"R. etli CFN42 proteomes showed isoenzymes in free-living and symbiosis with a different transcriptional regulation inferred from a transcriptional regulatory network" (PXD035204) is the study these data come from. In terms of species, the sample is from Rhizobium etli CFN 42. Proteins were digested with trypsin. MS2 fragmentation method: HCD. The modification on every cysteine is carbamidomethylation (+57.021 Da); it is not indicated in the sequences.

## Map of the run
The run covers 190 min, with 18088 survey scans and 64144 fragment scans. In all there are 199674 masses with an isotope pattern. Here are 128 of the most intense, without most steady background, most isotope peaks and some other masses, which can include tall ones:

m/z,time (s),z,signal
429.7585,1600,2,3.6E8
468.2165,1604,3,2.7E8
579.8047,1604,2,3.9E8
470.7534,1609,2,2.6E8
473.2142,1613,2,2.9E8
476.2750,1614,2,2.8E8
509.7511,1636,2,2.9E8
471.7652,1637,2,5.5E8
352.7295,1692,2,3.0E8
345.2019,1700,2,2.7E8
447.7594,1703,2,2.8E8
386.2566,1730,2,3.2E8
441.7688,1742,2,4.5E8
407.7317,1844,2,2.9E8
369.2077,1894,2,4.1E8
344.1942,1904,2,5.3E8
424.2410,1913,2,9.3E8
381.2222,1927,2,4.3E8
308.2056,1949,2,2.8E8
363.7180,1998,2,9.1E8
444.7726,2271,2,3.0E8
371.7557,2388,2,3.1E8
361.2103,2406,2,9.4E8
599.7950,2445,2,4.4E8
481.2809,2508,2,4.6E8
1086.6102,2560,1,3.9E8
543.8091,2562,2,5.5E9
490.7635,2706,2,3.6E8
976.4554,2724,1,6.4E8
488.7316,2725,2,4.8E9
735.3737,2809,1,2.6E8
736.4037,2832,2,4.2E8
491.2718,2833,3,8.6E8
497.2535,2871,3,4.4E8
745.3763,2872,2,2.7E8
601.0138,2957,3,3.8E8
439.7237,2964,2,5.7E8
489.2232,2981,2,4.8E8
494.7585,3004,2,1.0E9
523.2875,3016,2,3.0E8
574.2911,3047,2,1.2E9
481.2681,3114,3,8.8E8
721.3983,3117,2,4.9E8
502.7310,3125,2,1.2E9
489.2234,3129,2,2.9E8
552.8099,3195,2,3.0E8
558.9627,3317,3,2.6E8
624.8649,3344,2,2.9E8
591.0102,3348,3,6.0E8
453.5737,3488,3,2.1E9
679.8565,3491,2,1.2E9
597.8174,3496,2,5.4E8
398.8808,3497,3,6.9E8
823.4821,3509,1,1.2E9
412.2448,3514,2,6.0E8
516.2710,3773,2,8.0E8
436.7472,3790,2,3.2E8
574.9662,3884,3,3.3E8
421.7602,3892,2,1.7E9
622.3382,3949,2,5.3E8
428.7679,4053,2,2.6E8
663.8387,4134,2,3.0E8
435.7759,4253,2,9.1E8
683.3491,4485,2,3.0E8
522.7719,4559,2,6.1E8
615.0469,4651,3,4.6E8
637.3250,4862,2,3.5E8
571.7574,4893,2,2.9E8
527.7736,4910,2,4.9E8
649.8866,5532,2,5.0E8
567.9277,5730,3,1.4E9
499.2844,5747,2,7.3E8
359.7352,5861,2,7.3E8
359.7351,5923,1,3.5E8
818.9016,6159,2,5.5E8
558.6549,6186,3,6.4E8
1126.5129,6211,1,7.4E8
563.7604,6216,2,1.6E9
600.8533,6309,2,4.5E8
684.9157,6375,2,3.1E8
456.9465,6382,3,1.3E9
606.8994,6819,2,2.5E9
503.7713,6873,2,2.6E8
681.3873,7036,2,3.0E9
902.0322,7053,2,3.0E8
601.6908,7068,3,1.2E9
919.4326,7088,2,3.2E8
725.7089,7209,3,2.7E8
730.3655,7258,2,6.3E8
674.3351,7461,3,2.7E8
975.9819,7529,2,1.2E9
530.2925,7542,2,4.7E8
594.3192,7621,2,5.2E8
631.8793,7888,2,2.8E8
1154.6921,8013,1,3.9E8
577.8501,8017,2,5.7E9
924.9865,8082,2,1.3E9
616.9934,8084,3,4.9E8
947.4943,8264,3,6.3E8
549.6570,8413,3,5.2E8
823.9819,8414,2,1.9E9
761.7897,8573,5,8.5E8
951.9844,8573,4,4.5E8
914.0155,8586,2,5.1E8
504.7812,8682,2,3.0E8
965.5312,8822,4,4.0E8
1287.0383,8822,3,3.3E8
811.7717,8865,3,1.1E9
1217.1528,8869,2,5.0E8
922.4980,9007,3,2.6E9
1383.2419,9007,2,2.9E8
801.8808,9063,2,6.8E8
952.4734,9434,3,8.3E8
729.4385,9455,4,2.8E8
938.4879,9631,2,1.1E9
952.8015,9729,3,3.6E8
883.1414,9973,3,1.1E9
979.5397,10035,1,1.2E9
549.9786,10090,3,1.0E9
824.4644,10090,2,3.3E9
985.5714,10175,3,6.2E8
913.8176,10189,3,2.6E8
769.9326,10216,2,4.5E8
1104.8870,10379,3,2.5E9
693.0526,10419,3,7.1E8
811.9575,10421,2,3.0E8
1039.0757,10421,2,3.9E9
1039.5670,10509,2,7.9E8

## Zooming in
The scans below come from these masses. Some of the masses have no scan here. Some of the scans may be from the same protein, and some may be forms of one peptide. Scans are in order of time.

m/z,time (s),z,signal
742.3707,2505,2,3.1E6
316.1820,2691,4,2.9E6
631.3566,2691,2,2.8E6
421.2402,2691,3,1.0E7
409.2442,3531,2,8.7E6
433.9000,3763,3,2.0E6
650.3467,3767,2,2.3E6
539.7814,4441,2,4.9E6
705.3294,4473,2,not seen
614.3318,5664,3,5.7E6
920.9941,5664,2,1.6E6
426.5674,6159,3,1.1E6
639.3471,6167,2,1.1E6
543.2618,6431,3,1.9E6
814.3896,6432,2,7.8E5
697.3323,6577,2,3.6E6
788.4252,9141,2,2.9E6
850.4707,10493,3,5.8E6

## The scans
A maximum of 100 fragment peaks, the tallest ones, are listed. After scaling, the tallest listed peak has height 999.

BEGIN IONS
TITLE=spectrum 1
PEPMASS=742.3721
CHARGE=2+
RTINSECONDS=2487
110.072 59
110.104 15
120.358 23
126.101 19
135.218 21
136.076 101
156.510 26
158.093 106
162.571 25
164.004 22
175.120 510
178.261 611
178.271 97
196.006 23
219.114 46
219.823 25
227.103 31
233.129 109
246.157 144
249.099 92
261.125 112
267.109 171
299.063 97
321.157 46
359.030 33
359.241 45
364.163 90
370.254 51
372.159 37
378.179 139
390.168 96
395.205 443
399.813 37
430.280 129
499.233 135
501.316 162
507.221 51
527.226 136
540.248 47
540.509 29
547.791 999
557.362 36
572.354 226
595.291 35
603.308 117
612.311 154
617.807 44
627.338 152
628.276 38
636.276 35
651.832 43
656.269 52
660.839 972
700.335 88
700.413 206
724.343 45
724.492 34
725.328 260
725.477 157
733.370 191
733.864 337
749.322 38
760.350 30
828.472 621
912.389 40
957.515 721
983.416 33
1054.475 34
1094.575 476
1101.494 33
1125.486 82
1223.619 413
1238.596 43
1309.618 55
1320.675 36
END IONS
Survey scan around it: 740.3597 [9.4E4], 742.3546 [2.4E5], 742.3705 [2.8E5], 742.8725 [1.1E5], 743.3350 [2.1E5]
Peptide call: YPEHEQQAAAIAR [99%]
Protein: Probable N-methylhydantoinase (ATP-hydrolyzing)/5-oxoprolinase protein (RHE_PE00300, Q2K0U1)
Peak assignments:
m/z 110.07: immonium H
m/z 136.08: immonium Y
m/z 158.09: y1-NH3
m/z 175.12: y1
m/z 227.10: internal PE
m/z 233.13: a2
m/z 246.16: y2
m/z 249.10: internal EH-H2O
m/z 261.13: b2
m/z 267.11: internal EH
m/z 359.24: y3
m/z 364.16: internal PEH
m/z 372.16: b3-H2O
m/z 390.17: b3
m/z 430.28: y4
m/z 499.23: a4
m/z 501.32: y5
m/z 527.23: b4
m/z 547.79: y10++
m/z 572.35: y6
m/z 603.31: y11-H2O++
m/z 612.31: y11++
m/z 628.28: a5
m/z 651.83: y12-H2O++
m/z 656.27: b5
m/z 660.84: y12++
m/z 700.41: y7
m/z 733.37: prec-H2O++
m/z 733.86: prec-NH3++
m/z 749.32: internal PEHEQQ
m/z 828.47: y8
m/z 912.39: b7
m/z 957.52: y9
m/z 1094.58: y10
m/z 1223.62: y11
m/z 1238.60: b11
m/z 1309.62: b12
m/z 1320.68: y12

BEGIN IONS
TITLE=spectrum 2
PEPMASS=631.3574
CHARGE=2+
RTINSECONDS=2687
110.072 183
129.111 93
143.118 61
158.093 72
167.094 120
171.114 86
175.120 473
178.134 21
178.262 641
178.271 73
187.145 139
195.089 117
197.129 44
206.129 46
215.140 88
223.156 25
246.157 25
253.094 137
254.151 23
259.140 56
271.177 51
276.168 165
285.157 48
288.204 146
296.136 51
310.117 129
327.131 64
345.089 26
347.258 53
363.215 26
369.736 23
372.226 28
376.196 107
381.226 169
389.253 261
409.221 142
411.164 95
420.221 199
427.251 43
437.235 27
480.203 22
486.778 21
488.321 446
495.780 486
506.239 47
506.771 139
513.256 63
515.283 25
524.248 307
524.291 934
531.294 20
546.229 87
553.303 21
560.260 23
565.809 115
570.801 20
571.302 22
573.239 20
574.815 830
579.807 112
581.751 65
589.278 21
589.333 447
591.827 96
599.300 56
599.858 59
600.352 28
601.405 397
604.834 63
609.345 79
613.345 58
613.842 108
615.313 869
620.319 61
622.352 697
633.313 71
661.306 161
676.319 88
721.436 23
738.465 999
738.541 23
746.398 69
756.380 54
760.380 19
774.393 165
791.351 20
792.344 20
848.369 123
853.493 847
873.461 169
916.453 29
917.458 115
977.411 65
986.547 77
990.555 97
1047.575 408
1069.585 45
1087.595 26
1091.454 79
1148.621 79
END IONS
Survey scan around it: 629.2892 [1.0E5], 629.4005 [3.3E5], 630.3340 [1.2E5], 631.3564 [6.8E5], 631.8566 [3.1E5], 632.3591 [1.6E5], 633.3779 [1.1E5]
Peptide call: LTGHDHIVLTR [99%]
Protein: Probable N-methylhydantoinase (ATP-hydrolyzing)/5-oxoprolinase protein (RHE_PE00300, Q2K0U1)
Peak assignments:
m/z 110.07: immonium H
m/z 158.09: y1-NH3
m/z 167.09: internal GH-CO
m/z 175.12: y1
m/z 187.15: a2
m/z 195.09: internal GH
m/z 197.13: b2-H2O
m/z 215.14: b2
m/z 253.09: internal HD
m/z 254.15: b3-H2O
m/z 259.14: y2-NH3
m/z 276.17: y2
m/z 296.14: internal TGH
m/z 310.12: internal GHD
m/z 369.74: y6++
m/z 372.23: y3-NH3
m/z 381.23: a4
m/z 389.25: y3
m/z 409.22: b4
m/z 411.16: internal TGHD
m/z 427.25: y7++
m/z 437.24: b8++
m/z 486.78: y8-H2O++
m/z 488.32: y4
m/z 495.78: y8++
m/z 506.24: b5-H2O
m/z 515.28: y9-H2O++
m/z 524.25: b5
m/z 524.29: y9++
m/z 565.81: y10-H2O++
m/z 574.82: y10++
m/z 601.41: y5
m/z 622.35: prec-H2O++
m/z 633.31: a6
m/z 661.31: b6
m/z 721.44: y6-NH3
m/z 738.47: y6
m/z 746.40: a7
m/z 756.38: b7-H2O
m/z 774.39: b7
m/z 853.49: y7
m/z 873.46: b8
m/z 986.55: b9
m/z 990.56: y8
m/z 1047.58: y9
m/z 1069.59: b10-H2O
m/z 1087.60: b10
m/z 1148.62: y10

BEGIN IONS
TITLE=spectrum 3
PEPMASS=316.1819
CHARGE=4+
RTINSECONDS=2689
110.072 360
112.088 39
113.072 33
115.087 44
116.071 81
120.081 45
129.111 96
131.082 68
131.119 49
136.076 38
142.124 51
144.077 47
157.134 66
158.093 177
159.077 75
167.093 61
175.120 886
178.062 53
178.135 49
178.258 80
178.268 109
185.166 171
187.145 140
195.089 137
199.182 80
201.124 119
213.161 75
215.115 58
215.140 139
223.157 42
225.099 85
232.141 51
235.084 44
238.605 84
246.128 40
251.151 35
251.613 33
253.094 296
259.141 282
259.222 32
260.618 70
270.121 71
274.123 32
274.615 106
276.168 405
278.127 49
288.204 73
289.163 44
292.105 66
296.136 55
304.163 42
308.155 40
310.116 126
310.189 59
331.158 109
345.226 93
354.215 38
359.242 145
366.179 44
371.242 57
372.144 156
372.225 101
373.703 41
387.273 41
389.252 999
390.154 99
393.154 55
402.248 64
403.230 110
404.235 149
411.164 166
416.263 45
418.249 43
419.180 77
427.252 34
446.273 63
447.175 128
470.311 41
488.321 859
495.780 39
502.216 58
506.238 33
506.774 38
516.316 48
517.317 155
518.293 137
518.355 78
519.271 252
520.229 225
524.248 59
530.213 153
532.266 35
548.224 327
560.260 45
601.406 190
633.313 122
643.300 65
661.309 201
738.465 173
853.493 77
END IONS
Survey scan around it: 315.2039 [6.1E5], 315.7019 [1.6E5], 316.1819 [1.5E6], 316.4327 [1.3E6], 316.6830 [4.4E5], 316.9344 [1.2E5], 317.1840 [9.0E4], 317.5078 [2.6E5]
The same neutral mass as scan 2, at another charge and at about the same time. Shared peaks include scan 2's y2, y3, y4, y5, y6, y7, y7++ and y8++.
Peptide call: LTGHDHIVLTR [99%]
Protein: Probable N-methylhydantoinase (ATP-hydrolyzing)/5-oxoprolinase protein (RHE_PE00300, Q2K0U1)
Peak assignments:
m/z 110.07: immonium H
m/z 112.09: immonium R-NH3
m/z 131.08: internal TG-CO
m/z 158.09: y1-NH3
m/z 159.08: internal TG
m/z 167.09: internal GH-CO
m/z 175.12: y1
m/z 185.17: internal IV-CO
m/z 187.15: a2
m/z 195.09: internal GH
m/z 213.16: internal IV
m/z 215.14: b2
m/z 223.16: internal HI-CO
m/z 225.10: internal HD-CO
m/z 251.15: internal HI
m/z 253.09: internal HD
m/z 259.14: y2-NH3
m/z 276.17: y2
m/z 278.13: internal TGH-H2O
m/z 296.14: internal TGH
m/z 310.12: internal GHD
m/z 331.16: b6++
m/z 366.18: internal DHI
m/z 371.24: y3-H2O
m/z 372.23: y3-NH3
m/z 389.25: y3
m/z 390.15: internal HDH
m/z 411.16: internal TGHD
m/z 418.25: y7-H2O++
m/z 427.25: y7++
m/z 447.18: internal GHDH
m/z 470.31: y4-H2O
m/z 488.32: y4
m/z 495.78: y8++
m/z 506.24: b5-H2O
m/z 524.25: b5
m/z 601.41: y5
m/z 633.31: a6
m/z 643.30: b6-H2O
m/z 661.31: b6
m/z 738.47: y6
m/z 853.49: y7

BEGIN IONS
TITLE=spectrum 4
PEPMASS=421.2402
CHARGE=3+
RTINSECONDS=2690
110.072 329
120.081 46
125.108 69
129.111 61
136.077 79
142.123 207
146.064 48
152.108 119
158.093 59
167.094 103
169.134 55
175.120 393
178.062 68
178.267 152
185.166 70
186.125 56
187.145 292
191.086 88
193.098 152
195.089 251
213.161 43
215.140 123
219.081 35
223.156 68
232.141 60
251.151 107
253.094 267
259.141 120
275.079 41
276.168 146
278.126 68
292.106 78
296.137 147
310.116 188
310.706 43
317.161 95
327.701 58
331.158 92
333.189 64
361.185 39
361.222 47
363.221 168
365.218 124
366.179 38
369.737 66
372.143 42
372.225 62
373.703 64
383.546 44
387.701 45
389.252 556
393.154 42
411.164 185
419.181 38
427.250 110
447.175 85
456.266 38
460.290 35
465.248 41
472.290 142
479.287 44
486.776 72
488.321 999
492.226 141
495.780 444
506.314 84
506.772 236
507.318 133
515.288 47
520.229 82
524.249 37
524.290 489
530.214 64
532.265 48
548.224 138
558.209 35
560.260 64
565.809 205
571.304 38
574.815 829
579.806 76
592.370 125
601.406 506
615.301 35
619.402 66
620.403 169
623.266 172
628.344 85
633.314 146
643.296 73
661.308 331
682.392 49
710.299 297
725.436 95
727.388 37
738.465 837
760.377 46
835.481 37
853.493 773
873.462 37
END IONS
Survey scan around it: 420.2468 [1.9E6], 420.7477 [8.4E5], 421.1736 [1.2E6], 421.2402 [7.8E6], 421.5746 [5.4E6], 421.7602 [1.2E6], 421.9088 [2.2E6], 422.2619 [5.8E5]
The same neutral mass as scan 3, in a different charge state and at about the same time. Recurring here: scan 3's y2, y3, y4, y5, y6, y7, y7++ and y8++.
Peptide call: LTGHDHIVLTR [99%]
Protein: Probable N-methylhydantoinase (ATP-hydrolyzing)/5-oxoprolinase protein (RHE_PE00300, Q2K0U1)
Peak assignments:
m/z 110.07: immonium H
m/z 158.09: y1-NH3
m/z 167.09: internal GH-CO
m/z 175.12: y1
m/z 185.17: internal IV-CO
m/z 186.13: y3-H2O++
m/z 187.15: a2
m/z 195.09: internal GH
m/z 213.16: internal IV
m/z 215.14: b2
m/z 223.16: internal HI-CO
m/z 251.15: internal HI
m/z 253.09: internal HD
m/z 259.14: y2-NH3
m/z 276.17: y2
m/z 278.13: internal TGH-H2O
m/z 296.14: internal TGH
m/z 310.12: internal GHD
m/z 331.16: b6++
m/z 361.22: y6-NH3++
m/z 366.18: internal DHI
m/z 369.74: y6++
m/z 372.23: y3-NH3
m/z 383.55: y10+++
m/z 387.70: b7++
m/z 389.25: y3
m/z 411.16: internal TGHD
m/z 427.25: y7++
m/z 447.18: internal GHDH
m/z 465.25: internal DHIV
m/z 486.78: y8-H2O++
m/z 488.32: y4
m/z 495.78: y8++
m/z 515.29: y9-H2O++
m/z 524.25: b5
m/z 524.29: y9++
m/z 565.81: y10-H2O++
m/z 574.82: y10++
m/z 601.41: y5
m/z 633.31: a6
m/z 643.30: b6-H2O
m/z 661.31: b6
m/z 738.47: y6
m/z 835.48: y7-H2O
m/z 853.49: y7
m/z 873.46: b8

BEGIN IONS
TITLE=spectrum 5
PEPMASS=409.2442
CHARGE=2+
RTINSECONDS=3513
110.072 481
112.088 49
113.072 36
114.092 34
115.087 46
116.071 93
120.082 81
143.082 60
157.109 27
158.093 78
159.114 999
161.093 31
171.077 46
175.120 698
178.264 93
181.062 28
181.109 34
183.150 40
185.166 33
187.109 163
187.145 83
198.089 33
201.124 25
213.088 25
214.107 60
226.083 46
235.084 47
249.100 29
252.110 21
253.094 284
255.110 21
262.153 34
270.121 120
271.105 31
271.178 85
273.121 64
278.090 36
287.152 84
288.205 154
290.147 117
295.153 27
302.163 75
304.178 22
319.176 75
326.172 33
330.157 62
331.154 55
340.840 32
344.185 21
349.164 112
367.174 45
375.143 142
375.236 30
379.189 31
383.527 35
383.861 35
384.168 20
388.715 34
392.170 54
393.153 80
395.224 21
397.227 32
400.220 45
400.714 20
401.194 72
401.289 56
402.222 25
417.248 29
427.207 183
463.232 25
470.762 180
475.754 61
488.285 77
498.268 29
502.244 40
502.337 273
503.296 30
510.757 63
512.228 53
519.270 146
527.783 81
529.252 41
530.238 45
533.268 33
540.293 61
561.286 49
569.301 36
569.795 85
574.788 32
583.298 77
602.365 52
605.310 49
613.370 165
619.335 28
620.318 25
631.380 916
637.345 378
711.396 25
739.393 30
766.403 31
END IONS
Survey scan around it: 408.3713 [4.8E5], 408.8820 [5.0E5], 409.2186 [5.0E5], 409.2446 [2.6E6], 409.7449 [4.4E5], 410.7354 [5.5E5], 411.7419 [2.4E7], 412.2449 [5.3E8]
Peptide call: SVETIIR [95%]
Protein: a variant or close relative of Probable N-methylhydantoinase (ATP-hydrolyzing)/5-oxoprolinase protein (RHE_PE00300, Q2K0U1)
Peak assignments:
m/z 112.09: immonium R-NH3
m/z 157.11: y1-H2O
m/z 158.09: y1-NH3
m/z 159.11: a2
m/z 175.12: y1
m/z 187.11: b2
m/z 271.18: y2-NH3
m/z 288.21: y2
m/z 326.17: internal ETI-H2O
m/z 344.19: internal ETI
m/z 401.29: y3
m/z 502.34: y4
m/z 613.37: y5-H2O
m/z 631.38: y5

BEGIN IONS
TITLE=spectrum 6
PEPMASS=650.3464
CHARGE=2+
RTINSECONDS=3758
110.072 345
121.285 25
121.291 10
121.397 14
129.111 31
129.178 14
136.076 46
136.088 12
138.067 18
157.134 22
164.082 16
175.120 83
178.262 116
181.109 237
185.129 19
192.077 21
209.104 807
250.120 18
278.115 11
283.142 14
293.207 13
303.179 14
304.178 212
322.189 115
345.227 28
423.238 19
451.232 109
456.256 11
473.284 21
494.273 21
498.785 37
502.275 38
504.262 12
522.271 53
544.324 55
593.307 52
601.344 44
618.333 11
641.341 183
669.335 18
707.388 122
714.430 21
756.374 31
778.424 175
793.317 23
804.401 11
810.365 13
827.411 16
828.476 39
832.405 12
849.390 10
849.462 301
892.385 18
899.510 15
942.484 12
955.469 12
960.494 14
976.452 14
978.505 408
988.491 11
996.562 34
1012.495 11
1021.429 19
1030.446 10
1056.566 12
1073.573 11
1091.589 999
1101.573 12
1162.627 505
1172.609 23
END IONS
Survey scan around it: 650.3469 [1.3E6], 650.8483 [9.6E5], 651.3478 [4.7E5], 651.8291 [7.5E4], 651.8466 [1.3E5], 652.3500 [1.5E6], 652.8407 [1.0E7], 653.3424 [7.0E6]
Peptide call: HALEAAYAQGLR [99%]
Protein: Probable N-methylhydantoinase (ATP-hydrolyzing)/5-oxoprolinase protein (RHE_PE00300, Q2K0U1)
Peak assignments:
m/z 110.07: immonium H
m/z 136.08: immonium Y
m/z 157.13: internal AL-CO
m/z 175.12: y1
m/z 181.11: a2
m/z 185.13: internal AL
m/z 209.10: b2
m/z 304.18: b3-H2O
m/z 322.19: b3
m/z 345.23: y3
m/z 423.24: a4
m/z 451.23: b4
m/z 456.26: y4-NH3
m/z 473.28: y4
m/z 494.27: a5
m/z 504.26: b5-H2O
m/z 522.27: b5
m/z 544.32: y5
m/z 593.31: b6
m/z 641.34: prec-H2O++
m/z 707.39: y6
m/z 756.37: b7
m/z 778.42: y7
m/z 827.41: b8
m/z 849.46: y8
m/z 955.47: b9
m/z 960.49: y9-H2O
m/z 978.51: y9
m/z 1012.50: b10
m/z 1073.57: y10-H2O
m/z 1091.59: y10
m/z 1162.63: y11
Probable co-eluting peptide: NYEVMEDDAGR/2 at m/z 649.77, with b2 278.12, y3 303.18, y7 793.32, y8 892.39, y9 1021.43

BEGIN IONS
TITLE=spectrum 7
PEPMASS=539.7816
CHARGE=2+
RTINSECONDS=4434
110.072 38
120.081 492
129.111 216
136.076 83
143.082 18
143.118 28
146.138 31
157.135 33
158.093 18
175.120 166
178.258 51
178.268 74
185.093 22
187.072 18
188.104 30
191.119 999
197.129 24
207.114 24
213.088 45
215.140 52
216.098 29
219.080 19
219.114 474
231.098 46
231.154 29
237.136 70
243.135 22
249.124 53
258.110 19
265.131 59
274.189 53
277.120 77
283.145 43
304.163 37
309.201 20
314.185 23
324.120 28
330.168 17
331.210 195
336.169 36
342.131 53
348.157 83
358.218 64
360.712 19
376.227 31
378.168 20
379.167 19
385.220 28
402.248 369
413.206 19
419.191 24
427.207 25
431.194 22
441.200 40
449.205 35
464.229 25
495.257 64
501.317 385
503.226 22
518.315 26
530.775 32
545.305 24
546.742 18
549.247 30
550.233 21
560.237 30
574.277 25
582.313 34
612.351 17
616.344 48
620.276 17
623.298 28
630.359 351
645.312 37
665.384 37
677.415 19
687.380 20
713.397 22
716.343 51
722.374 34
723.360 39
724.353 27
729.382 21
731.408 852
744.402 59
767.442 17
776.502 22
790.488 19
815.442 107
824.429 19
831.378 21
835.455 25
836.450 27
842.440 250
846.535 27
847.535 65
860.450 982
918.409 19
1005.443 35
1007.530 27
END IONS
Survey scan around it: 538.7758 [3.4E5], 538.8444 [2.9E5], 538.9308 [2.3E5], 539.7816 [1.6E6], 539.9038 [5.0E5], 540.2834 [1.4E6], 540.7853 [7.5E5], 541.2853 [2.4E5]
Peptide call: AFETEVAGVR [99%]
Protein: Probable N-methylhydantoinase (ATP-hydrolyzing)/5-oxoprolinase protein (RHE_PE00300, Q2K0U1)
Peak assignments:
m/z 120.08: immonium F
m/z 158.09: y1-NH3
m/z 175.12: y1
m/z 191.12: a2
m/z 213.09: internal ET-H2O
m/z 219.11: b2
m/z 231.10: internal ET
m/z 249.12: internal FE-CO
m/z 274.19: y2
m/z 277.12: internal FE
m/z 314.19: y3-NH3
m/z 330.17: internal TEV
m/z 331.21: y3
m/z 348.16: b3
m/z 378.17: internal FET
m/z 385.22: y4-NH3
m/z 402.25: y4
m/z 431.19: b4-H2O
m/z 449.21: b4
m/z 495.26: y9-H2O++
m/z 501.32: y5
m/z 530.78: prec-H2O++
m/z 560.24: b5-H2O
m/z 612.35: y6-H2O
m/z 630.36: y6
m/z 713.40: y7-H2O
m/z 731.41: y7
m/z 842.44: y8-H2O
m/z 860.45: y8

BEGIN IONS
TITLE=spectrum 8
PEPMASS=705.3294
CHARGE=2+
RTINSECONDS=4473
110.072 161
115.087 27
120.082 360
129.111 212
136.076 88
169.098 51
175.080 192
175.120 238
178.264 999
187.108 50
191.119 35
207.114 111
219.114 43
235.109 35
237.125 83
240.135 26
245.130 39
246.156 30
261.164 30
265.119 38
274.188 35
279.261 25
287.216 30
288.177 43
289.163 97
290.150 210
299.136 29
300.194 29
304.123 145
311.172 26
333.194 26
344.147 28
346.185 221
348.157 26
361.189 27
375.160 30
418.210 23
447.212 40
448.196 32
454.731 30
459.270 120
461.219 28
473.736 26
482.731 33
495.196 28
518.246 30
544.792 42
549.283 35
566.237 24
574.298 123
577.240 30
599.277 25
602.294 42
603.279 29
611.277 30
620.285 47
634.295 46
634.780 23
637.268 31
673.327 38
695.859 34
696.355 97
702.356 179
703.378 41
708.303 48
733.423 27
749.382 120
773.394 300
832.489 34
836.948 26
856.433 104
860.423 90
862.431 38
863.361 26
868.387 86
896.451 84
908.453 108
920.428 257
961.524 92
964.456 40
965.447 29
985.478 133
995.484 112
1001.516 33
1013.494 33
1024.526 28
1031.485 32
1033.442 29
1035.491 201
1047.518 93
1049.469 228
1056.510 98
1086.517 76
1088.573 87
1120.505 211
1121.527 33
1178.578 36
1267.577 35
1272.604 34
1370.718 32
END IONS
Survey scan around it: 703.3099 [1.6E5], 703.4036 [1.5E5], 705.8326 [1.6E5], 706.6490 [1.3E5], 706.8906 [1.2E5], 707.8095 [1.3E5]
Peptide call: AAFAEM(+15.99)AQDIGGGR [99%]
Protein: Probable N-methylhydantoinase (ATP-hydrolyzing)/5-oxoprolinase protein (RHE_PE00300, Q2K0U1)
Peak assignments:
m/z 115.09: a2
m/z 120.08: immonium F
m/z 175.12: y1
m/z 289.16: y3
m/z 290.15: b3
m/z 333.19: a4
m/z 346.19: y4
m/z 348.16: internal FAE
m/z 361.19: b4
m/z 459.27: y5
m/z 495.20: internal FAEM(+15.99)
m/z 574.30: y6
m/z 602.29: y12-CH4SO++
m/z 634.30: y12++
m/z 637.27: b6
m/z 673.33: prec-CH4SO++
m/z 702.36: y7
m/z 708.30: b7
m/z 773.39: y8
m/z 856.43: y9-CH4SO
m/z 920.43: y9
m/z 985.48: y10-CH4SO
m/z 1049.47: y10
m/z 1056.51: y11-CH4SO
m/z 1120.51: y11
m/z 1267.58: y12

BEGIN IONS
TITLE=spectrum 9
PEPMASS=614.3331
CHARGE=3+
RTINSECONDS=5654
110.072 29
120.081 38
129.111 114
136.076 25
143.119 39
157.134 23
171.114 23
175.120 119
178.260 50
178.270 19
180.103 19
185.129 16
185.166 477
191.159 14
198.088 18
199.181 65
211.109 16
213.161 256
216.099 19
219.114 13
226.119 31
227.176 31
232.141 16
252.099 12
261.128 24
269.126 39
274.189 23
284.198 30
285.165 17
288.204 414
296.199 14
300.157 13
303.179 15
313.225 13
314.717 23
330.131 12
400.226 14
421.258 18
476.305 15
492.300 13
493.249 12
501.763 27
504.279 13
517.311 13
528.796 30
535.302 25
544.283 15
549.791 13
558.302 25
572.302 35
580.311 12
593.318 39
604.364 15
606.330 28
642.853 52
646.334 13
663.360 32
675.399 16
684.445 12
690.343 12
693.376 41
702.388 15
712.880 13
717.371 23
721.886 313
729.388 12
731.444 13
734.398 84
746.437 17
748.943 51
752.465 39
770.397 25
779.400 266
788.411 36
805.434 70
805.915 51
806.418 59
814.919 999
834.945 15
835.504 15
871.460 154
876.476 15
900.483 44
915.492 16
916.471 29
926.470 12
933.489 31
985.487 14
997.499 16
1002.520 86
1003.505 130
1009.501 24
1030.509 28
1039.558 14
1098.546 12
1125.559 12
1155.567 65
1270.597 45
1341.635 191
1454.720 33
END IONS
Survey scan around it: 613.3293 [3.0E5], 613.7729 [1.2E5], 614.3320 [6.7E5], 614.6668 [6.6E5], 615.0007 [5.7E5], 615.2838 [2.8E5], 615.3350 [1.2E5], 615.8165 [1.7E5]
Peptide call: VLADGTVERPLGETDLR [99%]
Protein: Probable N-methylhydantoinase (ATP-hydrolyzing)/5-oxoprolinase protein (RHE_PE00300, Q2K0U1)
Peak assignments:
m/z 143.12: internal LG-CO
m/z 157.13: internal LA-CO
m/z 171.11: internal LG
m/z 175.12: y1
m/z 185.13: internal LA
m/z 185.17: a2
m/z 213.16: b2
m/z 284.20: b3
m/z 288.20: y2
m/z 300.16: internal LAD
m/z 504.28: y4
m/z 528.80: y9++
m/z 593.32: y10++
m/z 642.85: y11++
m/z 690.34: y6
m/z 693.38: y12++
m/z 712.88: y13-H2O++
m/z 721.89: y13++
m/z 770.40: y14-H2O++
m/z 779.40: y14++
m/z 805.92: y15-H2O++
m/z 806.42: y15-H2O++ iso1
m/z 814.92: y15++
m/z 871.46: y16++
m/z 900.48: y8
m/z 1039.56: y9-NH3

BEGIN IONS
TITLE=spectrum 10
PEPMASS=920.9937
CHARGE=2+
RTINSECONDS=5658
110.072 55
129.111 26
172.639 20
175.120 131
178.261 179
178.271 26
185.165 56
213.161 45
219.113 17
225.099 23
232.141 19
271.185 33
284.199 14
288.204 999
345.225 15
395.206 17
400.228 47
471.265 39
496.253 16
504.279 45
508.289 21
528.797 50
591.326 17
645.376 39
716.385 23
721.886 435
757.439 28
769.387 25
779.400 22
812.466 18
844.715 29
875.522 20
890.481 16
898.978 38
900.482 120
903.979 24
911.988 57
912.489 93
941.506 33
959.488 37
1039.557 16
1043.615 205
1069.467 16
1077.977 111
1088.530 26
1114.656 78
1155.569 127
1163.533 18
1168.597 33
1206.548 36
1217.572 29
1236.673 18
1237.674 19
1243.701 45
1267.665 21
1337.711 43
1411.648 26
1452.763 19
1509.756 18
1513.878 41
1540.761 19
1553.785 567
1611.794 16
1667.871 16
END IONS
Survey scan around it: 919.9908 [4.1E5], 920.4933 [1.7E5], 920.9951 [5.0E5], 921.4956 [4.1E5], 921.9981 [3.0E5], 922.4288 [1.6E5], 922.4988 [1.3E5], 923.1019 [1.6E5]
The same neutral mass as scan 9, at another charge and at about the same time. The peaks in common include scan 9's b3, y1, y2, y4, y8, y9++, y13++ and y14++.
Peptide call: VLADGTVERPLGETDLR [99%]
Protein: Probable N-methylhydantoinase (ATP-hydrolyzing)/5-oxoprolinase protein (RHE_PE00300, Q2K0U1)
Peak assignments:
m/z 175.12: y1
m/z 185.17: a2
m/z 213.16: b2
m/z 284.20: b3
m/z 288.20: y2
m/z 504.28: y4
m/z 528.80: y9++
m/z 721.89: y13++
m/z 779.40: y14++
m/z 900.48: y8
m/z 911.99: prec-H2O++
m/z 912.49: prec-NH3++
m/z 941.51: b9
m/z 1039.56: y9-NH3
m/z 1168.60: y10-NH3
m/z 1267.67: y11-NH3
m/z 1337.71: b13
m/z 1540.76: y14-NH3
m/z 1553.79: b15
m/z 1611.79: y15-NH3
Probable co-eluting peptide: LTHSGLPSAEQCAGHEEGWAHYLGR/3 at m/z 921.76, with y2 232.14, y3 345.23, b5 496.25, y4 508.29, y6 716.39, y8 959.49, y9 1088.53, y10 1217.57, y12 1411.65

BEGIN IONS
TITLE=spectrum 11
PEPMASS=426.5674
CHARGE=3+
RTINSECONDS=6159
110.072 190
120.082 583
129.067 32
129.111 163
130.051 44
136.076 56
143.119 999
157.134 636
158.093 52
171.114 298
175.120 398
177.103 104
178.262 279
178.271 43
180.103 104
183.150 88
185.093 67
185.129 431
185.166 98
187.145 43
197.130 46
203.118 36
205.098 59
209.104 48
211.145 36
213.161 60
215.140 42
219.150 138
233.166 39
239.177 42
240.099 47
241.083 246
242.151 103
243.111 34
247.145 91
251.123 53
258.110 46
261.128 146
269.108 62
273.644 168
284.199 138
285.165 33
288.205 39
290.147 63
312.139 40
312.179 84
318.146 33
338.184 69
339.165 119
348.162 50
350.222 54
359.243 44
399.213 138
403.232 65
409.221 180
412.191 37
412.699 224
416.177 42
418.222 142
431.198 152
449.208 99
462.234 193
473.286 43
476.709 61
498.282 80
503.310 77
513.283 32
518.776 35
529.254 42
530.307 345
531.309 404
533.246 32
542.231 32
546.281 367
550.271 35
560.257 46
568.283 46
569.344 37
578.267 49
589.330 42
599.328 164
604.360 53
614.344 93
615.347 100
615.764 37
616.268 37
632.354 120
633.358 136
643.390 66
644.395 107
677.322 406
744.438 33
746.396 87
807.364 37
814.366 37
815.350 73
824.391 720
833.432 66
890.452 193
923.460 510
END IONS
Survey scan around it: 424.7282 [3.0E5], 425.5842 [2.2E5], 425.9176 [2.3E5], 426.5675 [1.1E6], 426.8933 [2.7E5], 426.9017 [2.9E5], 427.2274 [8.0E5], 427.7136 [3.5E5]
Peptide call: AVAIVFMHAYR [99%]
Protein: Probable N-methylhydantoinase (ATP-hydrolyzing)/5-oxoprolinase protein (RHE_PE00300, Q2K0U1)
Peak assignments:
m/z 110.07: immonium H
m/z 120.08: immonium F
m/z 136.08: immonium Y
m/z 143.12: a2
m/z 157.13: internal AI-CO
m/z 158.09: y1-NH3
m/z 171.11: b2
m/z 175.12: y1
m/z 185.13: internal AI
m/z 185.17: internal IV-CO
m/z 209.10: internal HA
m/z 213.16: internal IV
m/z 219.15: internal VF-CO
m/z 242.15: b3
m/z 247.15: internal VF
m/z 269.11: internal MH
m/z 273.64: y4++
m/z 284.20: internal VAI
m/z 338.18: y2
m/z 339.17: y5++
m/z 409.22: y3
m/z 412.70: y6++
m/z 416.18: internal FMH
m/z 462.23: y7++
m/z 518.78: y8++
m/z 529.25: y4-NH3
m/z 546.28: y4
m/z 677.32: y5
m/z 807.36: y6-NH3
m/z 824.39: y6
m/z 923.46: y7

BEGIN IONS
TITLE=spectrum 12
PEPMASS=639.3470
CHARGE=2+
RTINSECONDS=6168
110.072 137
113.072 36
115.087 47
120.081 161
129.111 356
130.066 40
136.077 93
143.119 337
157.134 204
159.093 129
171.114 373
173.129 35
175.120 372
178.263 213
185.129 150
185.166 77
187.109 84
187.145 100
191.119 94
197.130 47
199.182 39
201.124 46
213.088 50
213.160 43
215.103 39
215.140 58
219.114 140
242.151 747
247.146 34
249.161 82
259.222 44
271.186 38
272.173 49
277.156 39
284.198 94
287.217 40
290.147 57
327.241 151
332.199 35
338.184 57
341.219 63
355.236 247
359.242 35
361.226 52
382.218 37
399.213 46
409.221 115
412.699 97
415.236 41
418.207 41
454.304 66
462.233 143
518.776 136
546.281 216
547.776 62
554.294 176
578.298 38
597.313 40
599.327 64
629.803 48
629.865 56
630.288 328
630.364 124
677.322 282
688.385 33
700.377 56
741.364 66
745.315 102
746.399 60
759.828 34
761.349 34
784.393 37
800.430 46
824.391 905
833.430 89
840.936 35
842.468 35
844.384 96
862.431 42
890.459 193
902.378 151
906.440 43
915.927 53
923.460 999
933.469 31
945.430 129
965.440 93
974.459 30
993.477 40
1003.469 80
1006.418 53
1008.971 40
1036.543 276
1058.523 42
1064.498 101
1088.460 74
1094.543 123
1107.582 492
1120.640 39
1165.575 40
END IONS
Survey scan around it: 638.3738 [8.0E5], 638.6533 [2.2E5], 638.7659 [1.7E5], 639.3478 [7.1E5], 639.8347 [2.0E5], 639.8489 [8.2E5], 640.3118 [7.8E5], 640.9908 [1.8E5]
The same neutral mass as scan 11, in a different charge state and at about the same time. Shared peaks include scan 11's y3, y4, y5, y6, y6++, y7, y7++ and y8++.
Peptide call: AVAIVFMHAYR [99%]
Protein: Probable N-methylhydantoinase (ATP-hydrolyzing)/5-oxoprolinase protein (RHE_PE00300, Q2K0U1)
Peak assignments:
m/z 110.07: immonium H
m/z 120.08: immonium F
m/z 136.08: immonium Y
m/z 143.12: a2
m/z 157.13: internal AI-CO
m/z 171.11: b2
m/z 175.12: y1
m/z 185.13: internal AI
m/z 185.17: internal IV-CO
m/z 213.16: internal IV
m/z 242.15: b3
m/z 247.15: internal VF
m/z 284.20: internal VAI
m/z 327.24: a4
m/z 338.18: y2
m/z 355.24: b4
m/z 409.22: y3
m/z 412.70: y6++
m/z 454.30: b5
m/z 462.23: y7++
m/z 518.78: y8++
m/z 546.28: y4
m/z 554.29: y9++
m/z 677.32: y5
m/z 824.39: y6
m/z 906.44: y7-NH3
m/z 923.46: y7
m/z 1036.54: y8
m/z 1107.58: y9

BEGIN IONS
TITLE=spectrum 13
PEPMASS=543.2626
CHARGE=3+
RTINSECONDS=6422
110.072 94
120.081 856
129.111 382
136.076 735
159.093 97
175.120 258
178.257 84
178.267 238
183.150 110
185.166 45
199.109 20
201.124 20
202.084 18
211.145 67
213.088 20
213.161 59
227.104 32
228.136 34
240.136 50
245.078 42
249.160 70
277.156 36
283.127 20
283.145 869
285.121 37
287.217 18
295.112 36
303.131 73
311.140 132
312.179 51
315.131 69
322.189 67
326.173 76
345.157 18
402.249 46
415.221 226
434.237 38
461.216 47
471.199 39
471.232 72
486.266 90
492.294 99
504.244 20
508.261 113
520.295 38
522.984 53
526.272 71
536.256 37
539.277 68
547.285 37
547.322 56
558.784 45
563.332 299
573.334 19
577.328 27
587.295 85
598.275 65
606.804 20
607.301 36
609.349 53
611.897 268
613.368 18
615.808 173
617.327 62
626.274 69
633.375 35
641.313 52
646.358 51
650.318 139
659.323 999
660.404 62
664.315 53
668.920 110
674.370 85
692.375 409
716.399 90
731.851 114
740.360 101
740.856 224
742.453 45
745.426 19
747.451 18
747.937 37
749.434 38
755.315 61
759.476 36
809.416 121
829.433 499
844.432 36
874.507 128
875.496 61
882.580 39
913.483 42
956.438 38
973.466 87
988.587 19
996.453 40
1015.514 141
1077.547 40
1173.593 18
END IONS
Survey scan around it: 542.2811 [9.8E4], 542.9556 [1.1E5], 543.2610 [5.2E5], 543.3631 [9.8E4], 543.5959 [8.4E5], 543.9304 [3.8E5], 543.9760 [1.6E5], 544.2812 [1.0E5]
Peptide call: FYSGGTWHEAGIFR [99%]
Protein: Probable N-methylhydantoinase (ATP-hydrolyzing)/5-oxoprolinase protein (RHE_PE00300, Q2K0U1)
Peak assignments:
m/z 110.07: immonium H
m/z 120.08: immonium F
m/z 136.08: immonium Y
m/z 159.09: immonium W
m/z 175.12: y1
m/z 202.08: internal SGG
m/z 283.15: a2
m/z 303.13: internal SGGT
m/z 311.14: b2
m/z 322.19: y2
m/z 345.16: internal GTW
m/z 415.22: y7++
m/z 492.29: y4
m/z 508.26: y8++
m/z 558.78: y9++
m/z 563.33: y5
m/z 587.30: y10++
m/z 606.80: y11-H2O++
m/z 615.81: y11++
m/z 650.32: y12-H2O++
m/z 659.32: y12++
m/z 674.37: y6-H2O
m/z 692.38: y6
m/z 731.85: y13-H2O++
m/z 740.86: y13++
m/z 829.43: y7
m/z 1015.51: y8
m/z 1173.59: y10

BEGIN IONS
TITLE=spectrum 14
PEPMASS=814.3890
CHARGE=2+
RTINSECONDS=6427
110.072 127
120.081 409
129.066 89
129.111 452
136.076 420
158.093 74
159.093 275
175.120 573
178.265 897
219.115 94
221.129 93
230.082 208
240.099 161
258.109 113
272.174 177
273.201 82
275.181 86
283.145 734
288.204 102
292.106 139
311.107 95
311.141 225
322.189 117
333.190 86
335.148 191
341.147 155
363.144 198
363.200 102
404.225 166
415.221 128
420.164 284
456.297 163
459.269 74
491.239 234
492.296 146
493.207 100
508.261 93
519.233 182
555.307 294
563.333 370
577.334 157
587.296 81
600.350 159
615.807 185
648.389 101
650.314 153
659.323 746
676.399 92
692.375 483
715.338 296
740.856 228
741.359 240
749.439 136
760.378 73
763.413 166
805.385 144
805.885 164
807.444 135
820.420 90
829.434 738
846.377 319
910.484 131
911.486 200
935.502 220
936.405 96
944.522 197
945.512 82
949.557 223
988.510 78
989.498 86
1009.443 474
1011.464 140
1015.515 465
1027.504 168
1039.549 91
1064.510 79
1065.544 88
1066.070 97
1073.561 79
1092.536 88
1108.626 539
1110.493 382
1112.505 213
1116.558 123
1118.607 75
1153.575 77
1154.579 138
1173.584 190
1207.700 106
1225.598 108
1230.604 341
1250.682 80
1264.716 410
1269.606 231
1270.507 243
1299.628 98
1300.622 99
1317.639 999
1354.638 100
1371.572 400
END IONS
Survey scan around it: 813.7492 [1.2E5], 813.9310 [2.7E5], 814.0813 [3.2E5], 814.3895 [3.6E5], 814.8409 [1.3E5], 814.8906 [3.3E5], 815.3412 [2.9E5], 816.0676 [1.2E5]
Same neutral mass as scan 13, in a different charge state and at about the same time. Shared peaks include that scan's y7++, y8, y8++, y10, y10++, y11++, y12++ and y13++.
Peptide call: FYSGGTWHEAGIFR [99%]
Protein: Probable N-methylhydantoinase (ATP-hydrolyzing)/5-oxoprolinase protein (RHE_PE00300, Q2K0U1)
Peak assignments:
m/z 110.07: immonium H
m/z 120.08: immonium F
m/z 129.07: internal AG
m/z 136.08: immonium Y
m/z 158.09: y1-NH3
m/z 159.09: immonium W
m/z 175.12: y1
m/z 283.15: a2
m/z 311.14: b2
m/z 322.19: y2
m/z 415.22: y7++
m/z 492.30: y4
m/z 508.26: y8++
m/z 563.33: y5
m/z 587.30: y10++
m/z 615.81: y11++
m/z 650.31: y12-H2O++
m/z 659.32: y12++
m/z 692.38: y6
m/z 740.86: y13++
m/z 741.36: y13++ iso1
m/z 805.39: prec-H2O++
m/z 805.89: prec-H2O++ iso1
m/z 829.43: y7
m/z 936.41: b8
m/z 1015.52: y8
m/z 1116.56: y9
m/z 1173.58: y10
m/z 1230.60: y11
m/z 1299.63: y12-H2O
m/z 1300.62: y12-NH3
m/z 1317.64: y12
Probable co-eluting peptide: EQTCTYMCPWPR/2 at m/z 814.84, with b2 258.11, y2 272.17, y4 555.31, y5 715.34, y6 846.38, y7 1009.44, y8 1110.49, y10 1371.57

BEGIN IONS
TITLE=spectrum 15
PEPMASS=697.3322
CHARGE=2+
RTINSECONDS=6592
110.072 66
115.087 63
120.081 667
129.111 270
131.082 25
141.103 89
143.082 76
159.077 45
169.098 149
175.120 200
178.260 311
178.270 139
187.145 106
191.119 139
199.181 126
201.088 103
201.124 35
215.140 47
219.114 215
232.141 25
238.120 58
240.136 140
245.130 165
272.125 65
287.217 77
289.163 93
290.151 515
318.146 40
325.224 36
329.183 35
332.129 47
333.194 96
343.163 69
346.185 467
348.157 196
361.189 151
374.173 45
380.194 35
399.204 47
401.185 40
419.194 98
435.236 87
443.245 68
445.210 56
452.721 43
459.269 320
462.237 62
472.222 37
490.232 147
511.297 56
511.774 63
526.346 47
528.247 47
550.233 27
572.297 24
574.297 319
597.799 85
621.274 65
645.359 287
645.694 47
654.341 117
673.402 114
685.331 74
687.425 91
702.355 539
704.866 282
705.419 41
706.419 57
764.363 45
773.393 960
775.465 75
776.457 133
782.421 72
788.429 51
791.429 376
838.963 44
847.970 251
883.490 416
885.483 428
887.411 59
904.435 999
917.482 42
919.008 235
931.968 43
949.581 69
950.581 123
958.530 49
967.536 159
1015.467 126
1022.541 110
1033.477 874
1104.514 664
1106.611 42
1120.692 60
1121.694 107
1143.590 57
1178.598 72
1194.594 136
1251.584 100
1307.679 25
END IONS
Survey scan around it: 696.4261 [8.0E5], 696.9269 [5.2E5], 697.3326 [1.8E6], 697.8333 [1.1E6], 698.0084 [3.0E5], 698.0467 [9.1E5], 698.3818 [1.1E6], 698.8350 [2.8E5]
Relative to scan 8, this peptide measures about 15.99 Da lighter. Recurring here: scan 8's b4, y1, y3, y4, y5, y6, y7 and y8. Shifted by that mass: scan 8's b6 to 621.27, y9 to 904.44, y10 to 1033.48, y11 to 1104.51, y12 to 1251.58.
Peptide call: AAFAEMAQDIGGGR [99%]
Protein: Probable N-methylhydantoinase (ATP-hydrolyzing)/5-oxoprolinase protein (RHE_PE00300, Q2K0U1)
Peak assignments:
m/z 115.09: a2
m/z 120.08: immonium F
m/z 143.08: b2
m/z 175.12: y1
m/z 191.12: internal AF-CO
m/z 201.09: internal AE
m/z 219.11: internal AF
m/z 232.14: y2
m/z 289.16: y3
m/z 290.15: b3
m/z 332.13: internal AEM
m/z 333.19: a4
m/z 343.16: internal DIGG
m/z 346.19: y4
m/z 348.16: internal FAE
m/z 361.19: b4
m/z 419.19: internal AFAE
m/z 452.72: y9++
m/z 459.27: y5
m/z 462.24: a5
m/z 472.22: b5-H2O
m/z 490.23: b5
m/z 574.30: y6
m/z 621.27: b6
m/z 685.33: y7-NH3
m/z 702.36: y7
m/z 773.39: y8
m/z 887.41: y9-NH3
m/z 904.44: y9
m/z 1015.47: y10-H2O
m/z 1033.48: y10
m/z 1104.51: y11
m/z 1251.58: y12

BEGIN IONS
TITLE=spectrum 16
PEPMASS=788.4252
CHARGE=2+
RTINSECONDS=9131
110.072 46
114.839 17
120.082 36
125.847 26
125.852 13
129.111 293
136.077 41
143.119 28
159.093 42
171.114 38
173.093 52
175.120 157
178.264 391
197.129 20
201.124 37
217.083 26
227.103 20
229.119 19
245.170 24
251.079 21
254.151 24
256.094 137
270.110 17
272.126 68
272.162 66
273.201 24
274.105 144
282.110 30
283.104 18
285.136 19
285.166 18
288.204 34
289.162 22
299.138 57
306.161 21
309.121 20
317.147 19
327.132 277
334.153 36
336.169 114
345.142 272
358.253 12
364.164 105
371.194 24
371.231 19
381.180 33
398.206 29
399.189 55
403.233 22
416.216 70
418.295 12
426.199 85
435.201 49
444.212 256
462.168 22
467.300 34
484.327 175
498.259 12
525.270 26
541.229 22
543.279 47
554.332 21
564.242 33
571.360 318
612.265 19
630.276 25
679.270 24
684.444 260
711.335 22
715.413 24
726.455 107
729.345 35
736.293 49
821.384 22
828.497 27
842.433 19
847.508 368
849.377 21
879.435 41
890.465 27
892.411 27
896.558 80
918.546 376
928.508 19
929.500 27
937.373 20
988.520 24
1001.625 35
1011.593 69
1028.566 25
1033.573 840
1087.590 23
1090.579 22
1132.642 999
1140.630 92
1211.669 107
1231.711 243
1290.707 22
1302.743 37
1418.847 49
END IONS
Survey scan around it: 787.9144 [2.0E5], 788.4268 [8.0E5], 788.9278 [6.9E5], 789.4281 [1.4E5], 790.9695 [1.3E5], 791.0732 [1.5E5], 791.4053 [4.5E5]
Peptide call: GDTAVVDAYLSPVLR [99%]
Protein: Probable N-methylhydantoinase (ATP-hydrolyzing)/5-oxoprolinase protein (RHE_PE00300, Q2K0U1)
Peak assignments:
m/z 136.08: immonium Y
m/z 143.12: internal AV-CO
m/z 171.11: internal AV
m/z 173.09: internal TA
m/z 175.12: y1
m/z 197.13: internal PV
m/z 201.12: internal LS
m/z 217.08: internal DT
m/z 254.15: internal TAV-H2O
m/z 256.09: b3-H2O
m/z 272.16: internal TAV
m/z 274.11: b3
m/z 288.20: y2
m/z 317.15: a4
m/z 327.13: b4-H2O
m/z 345.14: b4
m/z 371.23: internal TAVV
m/z 416.22: a5
m/z 426.20: b5-H2O
m/z 444.21: b5
m/z 467.30: y4-NH3
m/z 484.33: y4
m/z 525.27: b6-H2O
m/z 543.28: b6
m/z 554.33: y5-NH3
m/z 571.36: y5
m/z 684.44: y6
m/z 711.34: b8-H2O
m/z 729.35: b8
m/z 847.51: y7
m/z 892.41: b9
m/z 918.55: y8
m/z 1033.57: y9
m/z 1132.64: y10
m/z 1231.71: y11
m/z 1302.74: y12

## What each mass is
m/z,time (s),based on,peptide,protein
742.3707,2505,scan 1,YPEHEQQAAAIAR,Probable N-methylhydantoinase (ATP-hydrolyzing)/5-oxoprolinase protein (Q2K0U1)
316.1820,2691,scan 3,LTGHDHIVLTR,Probable N-methylhydantoinase (ATP-hydrolyzing)/5-oxoprolinase protein (Q2K0U1)
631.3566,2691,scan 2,LTGHDHIVLTR,Probable N-methylhydantoinase (ATP-hydrolyzing)/5-oxoprolinase protein (Q2K0U1)
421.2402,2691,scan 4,LTGHDHIVLTR,Probable N-methylhydantoinase (ATP-hydrolyzing)/5-oxoprolinase protein (Q2K0U1)
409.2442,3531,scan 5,SVETIIR,a variant or close relative of Probable N-methylhydantoinase (ATP-hydrolyzing)/5-oxoprolinase protein (Q2K0U1)
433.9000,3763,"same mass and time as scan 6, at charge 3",HALEAAYAQGLR,Probable N-methylhydantoinase (ATP-hydrolyzing)/5-oxoprolinase protein (Q2K0U1)
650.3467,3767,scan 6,HALEAAYAQGLR,Probable N-methylhydantoinase (ATP-hydrolyzing)/5-oxoprolinase protein (Q2K0U1)
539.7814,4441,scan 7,AFETEVAGVR,Probable N-methylhydantoinase (ATP-hydrolyzing)/5-oxoprolinase protein (Q2K0U1)
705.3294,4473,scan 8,AAFAEM(+15.99)AQDIGGGR,Probable N-methylhydantoinase (ATP-hydrolyzing)/5-oxoprolinase protein (Q2K0U1)
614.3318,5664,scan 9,VLADGTVERPLGETDLR,Probable N-methylhydantoinase (ATP-hydrolyzing)/5-oxoprolinase protein (Q2K0U1)
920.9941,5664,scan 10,VLADGTVERPLGETDLR,Probable N-methylhydantoinase (ATP-hydrolyzing)/5-oxoprolinase protein (Q2K0U1)
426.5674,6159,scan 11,AVAIVFMHAYR,Probable N-methylhydantoinase (ATP-hydrolyzing)/5-oxoprolinase protein (Q2K0U1)
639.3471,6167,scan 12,AVAIVFMHAYR,Probable N-methylhydantoinase (ATP-hydrolyzing)/5-oxoprolinase protein (Q2K0U1)
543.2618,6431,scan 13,FYSGGTWHEAGIFR,Probable N-methylhydantoinase (ATP-hydrolyzing)/5-oxoprolinase protein (Q2K0U1)
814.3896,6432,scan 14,FYSGGTWHEAGIFR,Probable N-methylhydantoinase (ATP-hydrolyzing)/5-oxoprolinase protein (Q2K0U1)
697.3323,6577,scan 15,AAFAEMAQDIGGGR,Probable N-methylhydantoinase (ATP-hydrolyzing)/5-oxoprolinase protein (Q2K0U1)
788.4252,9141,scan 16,GDTAVVDAYLSPVLR,Probable N-methylhydantoinase (ATP-hydrolyzing)/5-oxoprolinase protein (Q2K0U1)
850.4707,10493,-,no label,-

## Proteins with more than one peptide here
- Scans 1, 2, 3, 4, 5, 6, 7, 8, 9, 10, 11, 12, 13, 14, 15 and 16: 10 peptides of Probable N-methylhydantoinase (ATP-hydrolyzing)/5-oxoprolinase protein (RHE_PE00300, Q2K0U1) or of its close relatives.